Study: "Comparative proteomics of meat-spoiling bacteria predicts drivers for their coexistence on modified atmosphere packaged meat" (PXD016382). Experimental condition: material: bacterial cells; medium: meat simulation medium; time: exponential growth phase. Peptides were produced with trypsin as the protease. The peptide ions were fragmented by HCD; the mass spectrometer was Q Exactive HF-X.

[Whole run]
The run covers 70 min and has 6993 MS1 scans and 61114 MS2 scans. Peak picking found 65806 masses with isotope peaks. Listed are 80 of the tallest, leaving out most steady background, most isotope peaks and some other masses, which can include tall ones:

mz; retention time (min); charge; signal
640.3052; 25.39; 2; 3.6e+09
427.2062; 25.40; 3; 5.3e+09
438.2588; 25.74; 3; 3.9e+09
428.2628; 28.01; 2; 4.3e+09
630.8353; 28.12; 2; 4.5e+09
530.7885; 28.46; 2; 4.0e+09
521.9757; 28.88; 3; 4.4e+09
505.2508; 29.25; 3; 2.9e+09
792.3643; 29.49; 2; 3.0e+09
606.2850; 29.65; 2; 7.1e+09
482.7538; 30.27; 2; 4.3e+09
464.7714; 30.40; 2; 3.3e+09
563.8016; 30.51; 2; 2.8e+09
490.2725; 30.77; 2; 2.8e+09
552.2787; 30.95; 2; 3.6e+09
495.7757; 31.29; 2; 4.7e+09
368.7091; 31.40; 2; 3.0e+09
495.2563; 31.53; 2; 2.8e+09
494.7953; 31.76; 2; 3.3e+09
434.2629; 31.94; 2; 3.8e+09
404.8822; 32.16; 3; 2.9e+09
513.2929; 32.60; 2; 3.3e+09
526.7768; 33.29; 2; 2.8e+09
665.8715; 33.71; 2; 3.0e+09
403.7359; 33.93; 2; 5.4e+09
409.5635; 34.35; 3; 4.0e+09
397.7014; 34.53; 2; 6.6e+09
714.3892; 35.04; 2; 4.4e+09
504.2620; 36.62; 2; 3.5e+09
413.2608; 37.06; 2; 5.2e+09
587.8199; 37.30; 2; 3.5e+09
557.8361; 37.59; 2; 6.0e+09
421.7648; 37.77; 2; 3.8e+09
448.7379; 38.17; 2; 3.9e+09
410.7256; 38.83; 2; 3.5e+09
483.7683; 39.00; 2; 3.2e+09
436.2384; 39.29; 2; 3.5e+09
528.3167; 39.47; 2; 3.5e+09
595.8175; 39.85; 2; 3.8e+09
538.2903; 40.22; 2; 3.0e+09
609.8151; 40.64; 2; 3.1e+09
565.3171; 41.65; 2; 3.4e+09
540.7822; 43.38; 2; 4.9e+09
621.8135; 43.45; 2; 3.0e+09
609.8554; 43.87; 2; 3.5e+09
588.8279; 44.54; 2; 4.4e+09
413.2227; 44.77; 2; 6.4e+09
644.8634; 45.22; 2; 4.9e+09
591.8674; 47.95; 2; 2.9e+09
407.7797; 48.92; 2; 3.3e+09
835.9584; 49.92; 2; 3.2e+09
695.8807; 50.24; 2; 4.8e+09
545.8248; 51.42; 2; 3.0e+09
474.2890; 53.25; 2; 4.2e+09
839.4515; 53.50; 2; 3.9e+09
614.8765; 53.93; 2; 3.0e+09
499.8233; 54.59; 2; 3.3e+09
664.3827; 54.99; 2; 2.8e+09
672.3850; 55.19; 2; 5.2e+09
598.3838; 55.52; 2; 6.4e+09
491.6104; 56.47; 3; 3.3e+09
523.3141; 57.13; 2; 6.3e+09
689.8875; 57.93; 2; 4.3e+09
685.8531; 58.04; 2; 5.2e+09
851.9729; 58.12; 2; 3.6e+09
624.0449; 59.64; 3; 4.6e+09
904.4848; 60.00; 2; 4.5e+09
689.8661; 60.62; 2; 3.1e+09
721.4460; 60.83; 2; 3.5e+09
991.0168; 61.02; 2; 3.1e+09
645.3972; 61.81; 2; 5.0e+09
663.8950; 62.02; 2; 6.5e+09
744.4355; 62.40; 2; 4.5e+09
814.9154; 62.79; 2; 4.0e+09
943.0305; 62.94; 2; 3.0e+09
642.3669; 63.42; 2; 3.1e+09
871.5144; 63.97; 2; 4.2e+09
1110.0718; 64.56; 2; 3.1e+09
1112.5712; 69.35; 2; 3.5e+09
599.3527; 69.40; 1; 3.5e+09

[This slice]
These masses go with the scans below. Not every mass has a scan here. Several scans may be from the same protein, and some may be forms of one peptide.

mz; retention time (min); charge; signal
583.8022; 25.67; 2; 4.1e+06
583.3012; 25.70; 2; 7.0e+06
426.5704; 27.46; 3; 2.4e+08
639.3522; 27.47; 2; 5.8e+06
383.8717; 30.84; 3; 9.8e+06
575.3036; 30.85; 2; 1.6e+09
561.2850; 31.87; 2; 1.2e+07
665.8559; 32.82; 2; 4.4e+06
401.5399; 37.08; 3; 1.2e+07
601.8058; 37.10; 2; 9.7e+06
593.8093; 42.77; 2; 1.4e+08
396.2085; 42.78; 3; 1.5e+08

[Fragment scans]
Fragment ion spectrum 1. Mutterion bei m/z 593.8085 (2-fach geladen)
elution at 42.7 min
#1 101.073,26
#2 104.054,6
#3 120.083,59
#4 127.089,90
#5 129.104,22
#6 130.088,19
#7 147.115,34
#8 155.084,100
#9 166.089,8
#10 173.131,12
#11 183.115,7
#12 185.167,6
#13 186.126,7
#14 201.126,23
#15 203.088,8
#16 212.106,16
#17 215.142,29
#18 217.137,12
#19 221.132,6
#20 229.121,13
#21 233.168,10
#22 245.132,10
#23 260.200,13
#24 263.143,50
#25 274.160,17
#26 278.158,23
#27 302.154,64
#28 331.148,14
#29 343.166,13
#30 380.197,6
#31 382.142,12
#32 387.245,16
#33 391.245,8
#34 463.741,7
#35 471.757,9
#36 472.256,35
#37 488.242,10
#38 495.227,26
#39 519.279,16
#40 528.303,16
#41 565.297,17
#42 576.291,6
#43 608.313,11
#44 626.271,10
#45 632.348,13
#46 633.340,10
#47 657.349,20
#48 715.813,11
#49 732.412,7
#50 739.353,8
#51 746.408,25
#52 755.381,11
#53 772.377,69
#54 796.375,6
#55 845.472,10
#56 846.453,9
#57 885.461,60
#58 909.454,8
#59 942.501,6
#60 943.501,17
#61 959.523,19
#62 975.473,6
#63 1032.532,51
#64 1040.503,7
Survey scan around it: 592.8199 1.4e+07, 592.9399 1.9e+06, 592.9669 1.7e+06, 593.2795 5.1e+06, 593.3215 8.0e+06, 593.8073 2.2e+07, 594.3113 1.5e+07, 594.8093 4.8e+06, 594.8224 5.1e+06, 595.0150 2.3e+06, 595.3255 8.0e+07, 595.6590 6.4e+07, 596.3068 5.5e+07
Assignment: GPFIDEHLMK
Conf.: 99%
From: Small ribosomal subunit protein uS19 (rpsS, A0A2R7ZUA7)
Identified fragments:
- 147.115: y1
- 278.158: y2
- 391.245: y3
- 528.303: y4
- 657.349: y5
- 772.377: y6
- 885.461: y7
- 1032.532: y8
- 565.297: y9^2
- 155.084: b2
- 302.154: b3
- 796.375: b7
- 909.454: b8
- 1040.503: b9
- 129.104: y1-H2O
- 130.088: y1-NH3
- 127.089: a2
- 274.160: a3
- 217.137: int. PF-CO
- 245.132: int. PF
- 380.197: int. EHL
- 382.142: int. DEH
- 495.227: int. IDEH
- 739.353: int. PFIDEH
- 104.054: immonium M
- 120.083: immonium F
Another precursor seems to contribute: VENVNIMNVR, 2+, precursor 594.32. Ions: b2 229.121, b3 343.166, y4 519.279, y6 746.408, y8 959.523

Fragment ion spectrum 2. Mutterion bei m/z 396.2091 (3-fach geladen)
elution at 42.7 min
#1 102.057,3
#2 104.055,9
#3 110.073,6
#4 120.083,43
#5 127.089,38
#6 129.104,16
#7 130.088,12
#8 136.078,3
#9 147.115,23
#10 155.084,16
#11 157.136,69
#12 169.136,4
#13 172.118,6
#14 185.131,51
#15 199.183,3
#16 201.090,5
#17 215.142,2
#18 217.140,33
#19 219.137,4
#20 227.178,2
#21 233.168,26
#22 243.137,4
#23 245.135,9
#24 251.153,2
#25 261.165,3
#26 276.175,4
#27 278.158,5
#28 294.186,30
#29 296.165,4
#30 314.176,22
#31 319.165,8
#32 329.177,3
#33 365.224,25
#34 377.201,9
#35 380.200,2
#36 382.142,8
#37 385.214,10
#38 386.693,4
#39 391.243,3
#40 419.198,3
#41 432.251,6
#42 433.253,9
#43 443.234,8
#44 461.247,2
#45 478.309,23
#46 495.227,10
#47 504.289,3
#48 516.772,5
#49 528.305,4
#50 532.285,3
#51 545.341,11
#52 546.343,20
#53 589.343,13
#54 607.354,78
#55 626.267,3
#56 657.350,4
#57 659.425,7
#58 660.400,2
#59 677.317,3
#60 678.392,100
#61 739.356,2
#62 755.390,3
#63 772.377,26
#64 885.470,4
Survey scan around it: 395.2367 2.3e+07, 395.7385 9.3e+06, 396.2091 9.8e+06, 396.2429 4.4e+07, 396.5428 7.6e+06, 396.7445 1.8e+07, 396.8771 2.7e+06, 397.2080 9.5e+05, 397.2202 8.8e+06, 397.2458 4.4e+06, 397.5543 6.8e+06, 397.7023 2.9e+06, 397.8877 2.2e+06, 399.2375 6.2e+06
Same neutral mass as scan 1, in a different charge state and at about the same time. Recurring here: that scan's b2, y1, y2, y3, y4, y5, y6 and y7.
Assignment: GPFIDEHLMK
Conf.: 99%
From: Small ribosomal subunit protein uS19 (rpsS, A0A2R7ZUA7)
Identified fragments:
- 147.115: y1
- 278.158: y2
- 391.243: y3
- 528.305: y4
- 657.350: y5
- 329.177: y5^2
- 772.377: y6
- 386.693: y6^2
- 885.470: y7
- 443.234: y7^2
- 516.772: y8^2
- 377.201: y9^3
- 155.084: b2
- 129.104: y1-H2O
- 130.088: y1-NH3
- 127.089: a2
- 380.200: int. EHL
- 382.142: int. DEH
- 495.227: int. IDEH
- 739.356: int. PFIDEH
- 102.057: immonium E
- 104.055: immonium M
- 110.073: immonium H
- 120.083: immonium F

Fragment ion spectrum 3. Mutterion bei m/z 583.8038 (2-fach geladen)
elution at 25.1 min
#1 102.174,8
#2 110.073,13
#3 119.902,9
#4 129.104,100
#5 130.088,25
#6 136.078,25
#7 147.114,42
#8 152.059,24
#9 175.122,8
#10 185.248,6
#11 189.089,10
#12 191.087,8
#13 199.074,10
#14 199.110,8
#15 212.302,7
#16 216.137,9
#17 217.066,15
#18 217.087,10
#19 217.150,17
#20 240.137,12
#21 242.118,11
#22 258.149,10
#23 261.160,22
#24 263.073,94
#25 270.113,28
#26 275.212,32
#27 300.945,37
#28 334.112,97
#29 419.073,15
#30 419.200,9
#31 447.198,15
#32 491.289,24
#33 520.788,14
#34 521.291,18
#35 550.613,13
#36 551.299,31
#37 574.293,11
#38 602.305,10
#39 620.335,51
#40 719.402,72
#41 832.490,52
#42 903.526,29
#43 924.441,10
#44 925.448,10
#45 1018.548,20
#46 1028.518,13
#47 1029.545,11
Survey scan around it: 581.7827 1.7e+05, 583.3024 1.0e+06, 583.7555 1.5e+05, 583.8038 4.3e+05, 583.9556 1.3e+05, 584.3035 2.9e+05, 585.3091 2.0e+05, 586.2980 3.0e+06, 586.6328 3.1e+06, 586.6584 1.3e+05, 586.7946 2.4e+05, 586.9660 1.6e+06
Assignment: M(ox)DALVESEKK at M+1
Conf.: 99%
From: Small ribosomal subunit protein uS19 (rpsS, A0A2R7ZUA7)
Identified fragments:
- 147.114: y1
- 275.212: y2
- 491.289: y4
- 620.335: y5
- 719.402: y6
- 832.490: y7
- 903.526: y8
- 1018.548: y9
- 263.073: b2
- 334.112: b3
- 447.198: b4
- 129.104: y1-H2O
- 130.088: y1-NH3
- 199.074: b2-CH4SO
- 270.113: b3-CH4SO
- 419.200: a4
- 551.299: precursor-CH4SO^2
- 574.293: precursor-H2O^2
- 189.089: int. ES-CO
- 217.087: int. ES
- 240.137: int. EK-H2O
- 258.149: int. EK

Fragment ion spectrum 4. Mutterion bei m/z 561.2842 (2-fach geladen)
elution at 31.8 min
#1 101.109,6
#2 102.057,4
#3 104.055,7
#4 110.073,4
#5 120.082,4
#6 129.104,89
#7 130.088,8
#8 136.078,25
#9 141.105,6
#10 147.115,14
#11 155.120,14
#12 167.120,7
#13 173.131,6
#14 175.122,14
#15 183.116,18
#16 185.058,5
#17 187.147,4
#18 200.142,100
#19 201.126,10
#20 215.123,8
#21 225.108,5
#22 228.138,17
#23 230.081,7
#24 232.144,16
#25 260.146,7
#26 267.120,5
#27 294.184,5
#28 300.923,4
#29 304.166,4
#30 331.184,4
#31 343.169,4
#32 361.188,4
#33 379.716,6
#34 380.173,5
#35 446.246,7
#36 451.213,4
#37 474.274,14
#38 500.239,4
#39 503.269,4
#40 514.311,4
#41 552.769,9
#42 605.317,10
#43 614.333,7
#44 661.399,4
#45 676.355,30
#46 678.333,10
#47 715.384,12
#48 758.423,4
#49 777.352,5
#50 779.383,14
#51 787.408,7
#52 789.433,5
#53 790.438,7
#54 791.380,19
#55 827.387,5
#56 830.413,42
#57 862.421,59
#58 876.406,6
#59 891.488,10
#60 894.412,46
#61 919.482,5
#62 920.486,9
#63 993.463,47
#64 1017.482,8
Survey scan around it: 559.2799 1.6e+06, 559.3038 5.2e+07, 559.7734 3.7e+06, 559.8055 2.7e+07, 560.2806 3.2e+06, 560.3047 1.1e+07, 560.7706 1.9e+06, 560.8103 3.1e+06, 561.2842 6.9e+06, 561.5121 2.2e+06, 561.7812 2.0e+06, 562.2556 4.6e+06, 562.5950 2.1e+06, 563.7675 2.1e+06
Assignment: KMDALAESEK
Conf.: 40%
Runners-up: something else [60%]
From: a variant or close relative of Small ribosomal subunit protein uS19 (rpsS, A0A2R7ZUA7), if the peptide is right
Identified fragments:
- 147.115: y1
- 676.355: y6
- 862.421: y8
- 993.463: y9
- 260.146: b2
- 129.104: y1-H2O
- 130.088: y1-NH3
- 101.109: a1
- 552.769: precursor-NH3^2
- 102.057: immonium E
- 104.055: immonium M

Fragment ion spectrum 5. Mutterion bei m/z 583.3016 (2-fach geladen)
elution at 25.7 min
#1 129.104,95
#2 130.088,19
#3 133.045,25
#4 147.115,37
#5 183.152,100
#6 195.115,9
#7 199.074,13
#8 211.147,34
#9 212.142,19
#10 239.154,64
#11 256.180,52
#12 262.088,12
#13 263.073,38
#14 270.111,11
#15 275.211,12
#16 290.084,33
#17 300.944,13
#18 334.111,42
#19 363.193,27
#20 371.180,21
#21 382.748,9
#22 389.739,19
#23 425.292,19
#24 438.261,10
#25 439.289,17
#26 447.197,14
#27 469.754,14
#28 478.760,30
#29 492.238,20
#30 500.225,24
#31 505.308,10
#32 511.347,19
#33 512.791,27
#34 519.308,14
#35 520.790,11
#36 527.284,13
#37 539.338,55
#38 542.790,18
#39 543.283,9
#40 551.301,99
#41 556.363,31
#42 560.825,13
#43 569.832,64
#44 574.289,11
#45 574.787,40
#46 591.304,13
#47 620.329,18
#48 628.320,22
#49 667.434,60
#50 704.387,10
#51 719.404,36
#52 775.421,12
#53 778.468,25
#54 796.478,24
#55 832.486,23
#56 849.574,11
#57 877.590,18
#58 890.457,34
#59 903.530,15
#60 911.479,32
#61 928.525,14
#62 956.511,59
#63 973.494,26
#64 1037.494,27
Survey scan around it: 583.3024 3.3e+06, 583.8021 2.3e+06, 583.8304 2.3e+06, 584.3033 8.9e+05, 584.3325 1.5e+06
Assignment: none found

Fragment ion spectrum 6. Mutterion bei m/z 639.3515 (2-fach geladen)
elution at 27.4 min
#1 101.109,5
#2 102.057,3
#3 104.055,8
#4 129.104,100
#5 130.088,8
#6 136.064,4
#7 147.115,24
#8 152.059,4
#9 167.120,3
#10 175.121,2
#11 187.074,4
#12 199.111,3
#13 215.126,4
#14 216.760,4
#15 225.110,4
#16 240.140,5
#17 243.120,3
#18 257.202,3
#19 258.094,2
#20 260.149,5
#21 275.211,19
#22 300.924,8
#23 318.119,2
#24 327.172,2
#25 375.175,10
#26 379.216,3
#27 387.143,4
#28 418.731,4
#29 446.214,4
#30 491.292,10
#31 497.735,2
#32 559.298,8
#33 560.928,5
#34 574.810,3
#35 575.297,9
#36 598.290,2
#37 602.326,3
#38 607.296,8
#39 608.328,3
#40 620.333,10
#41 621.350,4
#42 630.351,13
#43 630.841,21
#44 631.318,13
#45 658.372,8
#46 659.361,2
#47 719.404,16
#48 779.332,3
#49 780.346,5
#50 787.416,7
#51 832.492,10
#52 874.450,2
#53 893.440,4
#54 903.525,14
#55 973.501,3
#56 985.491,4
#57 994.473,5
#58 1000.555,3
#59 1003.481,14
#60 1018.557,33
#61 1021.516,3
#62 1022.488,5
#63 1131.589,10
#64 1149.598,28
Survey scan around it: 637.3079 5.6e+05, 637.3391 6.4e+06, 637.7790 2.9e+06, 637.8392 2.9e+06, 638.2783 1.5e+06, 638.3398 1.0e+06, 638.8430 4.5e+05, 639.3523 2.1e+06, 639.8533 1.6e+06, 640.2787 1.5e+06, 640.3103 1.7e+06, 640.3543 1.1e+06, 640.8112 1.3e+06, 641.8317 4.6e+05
Assignment: KMDALVESEKK
Conf.: 99%
From: Small ribosomal subunit protein uS19 (rpsS, A0A2R7ZUA7)
Identified fragments:
- 147.115: y1
- 275.211: y2
- 491.292: y4
- 620.333: y5
- 719.404: y6
- 832.492: y7
- 903.525: y8
- 1018.557: y9
- 1149.598: y10
- 575.297: y10^2
- 260.149: b2
- 375.175: b3
- 446.214: b4
- 559.298: b5
- 658.372: b6
- 787.416: b7
- 874.450: b8
- 1003.481: b9
- 1131.589: b10
- 129.104: y1-H2O
- 130.088: y1-NH3
- 257.202: y2-H2O
- 602.326: y5-H2O
- 1000.555: y9-H2O
- 243.120: b2-NH3
- 985.491: b9-H2O
- 101.109: a1
- 630.351: precursor-H2O^2
- 630.841: precursor-NH3^2
- 187.074: int. DA
- 318.119: int. MDA
- 102.057: immonium E
- 104.055: immonium M

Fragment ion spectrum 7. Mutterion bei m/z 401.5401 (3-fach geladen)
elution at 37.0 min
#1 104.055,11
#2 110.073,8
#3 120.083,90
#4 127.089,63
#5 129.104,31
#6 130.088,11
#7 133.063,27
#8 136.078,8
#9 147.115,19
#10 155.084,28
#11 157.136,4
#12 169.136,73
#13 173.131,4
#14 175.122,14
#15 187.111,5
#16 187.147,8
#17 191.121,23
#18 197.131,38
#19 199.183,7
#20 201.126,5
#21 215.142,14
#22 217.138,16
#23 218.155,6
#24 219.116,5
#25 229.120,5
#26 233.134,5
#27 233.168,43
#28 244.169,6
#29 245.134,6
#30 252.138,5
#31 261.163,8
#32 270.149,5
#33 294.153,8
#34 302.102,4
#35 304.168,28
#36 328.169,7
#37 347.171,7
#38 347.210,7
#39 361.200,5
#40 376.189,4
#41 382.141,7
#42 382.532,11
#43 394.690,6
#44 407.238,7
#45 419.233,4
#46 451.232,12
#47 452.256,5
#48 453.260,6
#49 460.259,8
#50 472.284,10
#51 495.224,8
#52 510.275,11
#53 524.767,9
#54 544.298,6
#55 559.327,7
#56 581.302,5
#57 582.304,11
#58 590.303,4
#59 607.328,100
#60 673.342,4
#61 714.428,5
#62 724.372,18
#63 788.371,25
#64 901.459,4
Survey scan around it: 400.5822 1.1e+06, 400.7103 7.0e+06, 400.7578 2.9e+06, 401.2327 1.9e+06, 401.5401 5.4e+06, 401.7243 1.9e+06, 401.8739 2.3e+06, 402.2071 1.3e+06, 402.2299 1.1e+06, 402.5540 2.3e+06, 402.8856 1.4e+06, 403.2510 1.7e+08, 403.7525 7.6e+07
Relative to scan 2, this peptide measures about 15.99 Da heavier. Recurring here: scan 2's b2 and y1. Moved by the same mass: scan 2's y2 to 294.153, y3 to 407.238, y4 to 544.298, y5 to 673.342, y6 to 788.371.
Assignment: GPFIDEHLM(ox)K
Conf.: 99%
From: Small ribosomal subunit protein uS19 (rpsS, A0A2R7ZUA7)
Identified fragments:
- 147.115: y1
- 294.153: y2
- 407.238: y3
- 544.298: y4
- 673.342: y5
- 788.371: y6
- 394.690: y6^2
- 901.459: y7
- 451.232: y7^2
- 524.767: y8^2
- 382.532: y9^3
- 155.084: b2
- 129.104: y1-H2O
- 130.088: y1-NH3
- 328.169: y5-H2O^2
- 724.372: y6-CH4SO
- 419.233: y7-CH4SO^2
- 127.089: a2
- 376.189: int. FID
- 382.141: int. DEH
- 495.224: int. IDEH
- 104.055: immonium M
- 110.073: immonium H
- 120.083: immonium F

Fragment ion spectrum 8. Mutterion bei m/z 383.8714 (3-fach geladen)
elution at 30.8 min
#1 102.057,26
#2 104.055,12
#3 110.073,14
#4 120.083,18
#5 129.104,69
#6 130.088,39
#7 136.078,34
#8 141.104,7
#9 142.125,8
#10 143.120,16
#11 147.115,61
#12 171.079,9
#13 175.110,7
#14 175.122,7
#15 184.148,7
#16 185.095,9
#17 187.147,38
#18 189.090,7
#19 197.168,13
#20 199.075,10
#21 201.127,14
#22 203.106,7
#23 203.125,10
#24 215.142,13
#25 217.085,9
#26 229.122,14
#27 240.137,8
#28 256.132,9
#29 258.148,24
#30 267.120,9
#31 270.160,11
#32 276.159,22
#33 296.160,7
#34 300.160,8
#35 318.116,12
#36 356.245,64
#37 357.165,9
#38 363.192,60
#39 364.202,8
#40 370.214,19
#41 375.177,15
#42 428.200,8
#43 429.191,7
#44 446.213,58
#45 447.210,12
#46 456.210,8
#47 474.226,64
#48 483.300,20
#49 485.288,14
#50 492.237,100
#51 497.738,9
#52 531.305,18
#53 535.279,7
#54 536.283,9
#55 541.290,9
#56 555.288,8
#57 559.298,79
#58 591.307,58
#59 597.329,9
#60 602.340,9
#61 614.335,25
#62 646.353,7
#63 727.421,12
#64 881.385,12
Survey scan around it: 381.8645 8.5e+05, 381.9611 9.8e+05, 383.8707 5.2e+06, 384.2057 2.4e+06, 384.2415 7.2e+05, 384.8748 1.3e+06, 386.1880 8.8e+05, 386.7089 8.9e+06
Compared with scan 6, the neutral mass is about 128.10 Da lighter. Shared peaks include scan 6's b3, b4, b5 and y1. Moved by the same mass: that scan's y4 to 363.192 (y3 here), y5 to 492.237 (y4 here), y6 to 591.307 (y5 here).
Assignment: KMDALVESEK
Conf.: 99%
From: Small ribosomal subunit protein uS19 (rpsS, A0A2R7ZUA7)
Identified fragments:
- 147.115: y1
- 276.159: y2
- 363.192: y3
- 492.237: y4
- 591.307: y5
- 296.160: y5^2
- 375.177: b3
- 446.213: b4
- 559.298: b5
- 129.104: y1-H2O
- 130.088: y1-NH3
- 258.148: y2-H2O
- 474.226: y4-H2O
- 357.165: b3-H2O
- 428.200: b4-H2O
- 429.191: b4-NH3
- 541.290: b5-H2O
- 531.305: a5
- 189.090: int. ES-CO
- 199.075: int. ES-H2O
- 201.127: int. VE-CO
- 217.085: int. ES
- 229.122: int. VE
- 300.160: int. DAL
- 318.116: int. MDA
- 102.057: immonium E
- 104.055: immonium M

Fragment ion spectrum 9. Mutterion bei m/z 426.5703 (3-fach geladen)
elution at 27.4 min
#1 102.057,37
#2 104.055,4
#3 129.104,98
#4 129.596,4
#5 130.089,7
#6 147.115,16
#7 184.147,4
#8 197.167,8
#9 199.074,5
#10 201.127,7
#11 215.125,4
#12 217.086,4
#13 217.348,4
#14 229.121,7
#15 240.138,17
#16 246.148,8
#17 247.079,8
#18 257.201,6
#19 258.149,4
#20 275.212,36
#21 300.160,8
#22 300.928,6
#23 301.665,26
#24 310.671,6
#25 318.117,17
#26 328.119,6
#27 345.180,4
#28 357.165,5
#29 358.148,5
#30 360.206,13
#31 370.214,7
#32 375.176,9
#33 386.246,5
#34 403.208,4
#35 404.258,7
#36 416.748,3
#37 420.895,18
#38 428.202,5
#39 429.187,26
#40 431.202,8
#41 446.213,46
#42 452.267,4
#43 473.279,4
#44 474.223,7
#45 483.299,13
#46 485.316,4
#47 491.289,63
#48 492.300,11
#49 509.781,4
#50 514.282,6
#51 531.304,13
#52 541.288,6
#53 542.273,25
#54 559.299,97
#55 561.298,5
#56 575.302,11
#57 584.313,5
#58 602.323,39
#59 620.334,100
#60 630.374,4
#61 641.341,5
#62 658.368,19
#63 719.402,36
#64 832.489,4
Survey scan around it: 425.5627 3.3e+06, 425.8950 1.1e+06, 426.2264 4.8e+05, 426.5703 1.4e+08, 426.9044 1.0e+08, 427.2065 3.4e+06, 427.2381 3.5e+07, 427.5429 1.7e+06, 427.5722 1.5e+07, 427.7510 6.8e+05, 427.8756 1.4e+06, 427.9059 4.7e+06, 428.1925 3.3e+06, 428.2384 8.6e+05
Same neutral mass as scan 6, in a different charge state and at about the same time. The peaks in common include scan 6's b6, y1, y2, y4, y5, y6, y7 and y10^2.
Assignment: KMDALVESEKK
Conf.: 99%
From: Small ribosomal subunit protein uS19 (rpsS, A0A2R7ZUA7)
Identified fragments:
- 147.115: y1
- 275.212: y2
- 404.258: y3
- 491.289: y4
- 246.148: y4^2
- 620.334: y5
- 310.671: y5^2
- 719.402: y6
- 360.206: y6^2
- 832.489: y7
- 416.748: y7^2
- 452.267: y8^2
- 509.781: y9^2
- 575.302: y10^2
- 375.176: b3
- 446.213: b4
- 559.299: b5
- 658.368: b6
- 129.104: y1-H2O
- 130.089: y1-NH3
- 257.201: y2-H2O
- 129.596: y2-NH3^2
- 386.246: y3-H2O
- 473.279: y4-H2O
- 602.323: y5-H2O
- 301.665: y5-H2O^2
- 357.165: b3-H2O
- 358.148: b3-NH3
- 428.202: b4-H2O
- 429.187: b4-NH3
- 541.288: b5-H2O
- 542.273: b5-NH3
- 641.341: b6-NH3
- 531.304: a5
- 630.374: a6
- 420.895: precursor-NH3^3
- 199.074: int. ES-H2O
- 201.127: int. VE-CO
- 217.086: int. ES
- 229.121: int. VE
- 240.138: int. EK-H2O
- 247.079: int. MD
- 258.149: int. EK
- 300.160: int. DAL
- 318.117: int. MDA
- 345.180: int. SEK
- 431.202: int. MDAL
- 474.223: int. ESEK
- 102.057: immonium E
- 104.055: immonium M

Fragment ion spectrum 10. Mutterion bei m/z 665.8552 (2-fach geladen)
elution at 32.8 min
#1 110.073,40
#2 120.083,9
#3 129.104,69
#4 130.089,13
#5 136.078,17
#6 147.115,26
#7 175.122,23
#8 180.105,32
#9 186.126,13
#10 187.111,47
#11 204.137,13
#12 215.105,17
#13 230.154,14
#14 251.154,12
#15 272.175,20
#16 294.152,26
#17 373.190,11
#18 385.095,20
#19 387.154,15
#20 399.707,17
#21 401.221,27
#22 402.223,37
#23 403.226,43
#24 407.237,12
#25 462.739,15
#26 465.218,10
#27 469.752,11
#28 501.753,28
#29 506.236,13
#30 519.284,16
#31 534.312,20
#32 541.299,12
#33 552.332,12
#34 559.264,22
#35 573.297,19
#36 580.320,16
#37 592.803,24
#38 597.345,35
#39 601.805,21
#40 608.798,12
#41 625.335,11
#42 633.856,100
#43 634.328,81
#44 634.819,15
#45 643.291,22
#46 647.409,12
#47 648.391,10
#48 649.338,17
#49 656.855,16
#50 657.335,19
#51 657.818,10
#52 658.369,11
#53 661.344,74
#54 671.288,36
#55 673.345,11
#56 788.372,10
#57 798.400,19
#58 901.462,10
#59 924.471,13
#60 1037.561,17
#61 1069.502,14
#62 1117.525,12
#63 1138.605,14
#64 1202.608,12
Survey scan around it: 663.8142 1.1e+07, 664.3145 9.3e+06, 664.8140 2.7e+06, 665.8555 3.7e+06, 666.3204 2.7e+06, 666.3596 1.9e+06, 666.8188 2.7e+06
Against scan 7, the neutral mass is about 128.10 Da heavier. Shared peaks include scan 7's y1, y2, y3, y5, y6 and y7.
Assignment: KGPFIDEHLM(ox)K
Conf.: 99%
From: Small ribosomal subunit protein uS19 (rpsS, A0A2R7ZUA7)
Identified fragments:
- 147.115: y1
- 294.152: y2
- 407.237: y3
- 673.345: y5
- 788.372: y6
- 901.462: y7
- 573.297: y9^2
- 1202.608: y10
- 601.805: y10^2
- 186.126: b2
- 272.175: b5^2
- 658.369: b6
- 924.471: b8
- 462.739: b8^2
- 1037.561: b9
- 519.284: b9^2
- 592.803: b10^2
- 129.104: y1-H2O
- 130.089: y1-NH3
- 230.154: y2-CH4SO
- 541.299: y9-CH4SO^2
- 1138.605: y10-CH4SO
- 633.856: precursor-CH4SO^2
- 656.855: precursor-H2O^2
- 657.335: precursor-NH3^2
- 110.073: immonium H
- 120.083: immonium F

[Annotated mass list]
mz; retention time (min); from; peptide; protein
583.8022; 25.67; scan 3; M(ox)DALVESEKK at M+1; rpsS
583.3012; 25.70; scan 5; unknown; -
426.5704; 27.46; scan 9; KMDALVESEKK; rpsS
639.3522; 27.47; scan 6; KMDALVESEKK; rpsS
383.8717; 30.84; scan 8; KMDALVESEK; rpsS
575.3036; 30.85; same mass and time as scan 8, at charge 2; KMDALVESEK; rpsS
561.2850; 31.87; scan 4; KMDALAESEK (only a guess); a variant or close relative of rpsS, if the peptide is right
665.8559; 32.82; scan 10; KGPFIDEHLM(ox)K; rpsS
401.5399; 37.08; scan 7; GPFIDEHLM(ox)K; rpsS
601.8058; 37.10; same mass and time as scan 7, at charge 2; GPFIDEHLM(ox)K; rpsS
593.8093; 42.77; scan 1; GPFIDEHLMK; rpsS
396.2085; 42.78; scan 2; GPFIDEHLMK; rpsS

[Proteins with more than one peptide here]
- Scans 1, 2, 3, 6, 7, 8, 9 and 10: 5 peptides of Small ribosomal subunit protein uS19 (rpsS, A0A2R7ZUA7). These scans cover residues 7-28 of its 92 residues. Scan 4 may belong here too.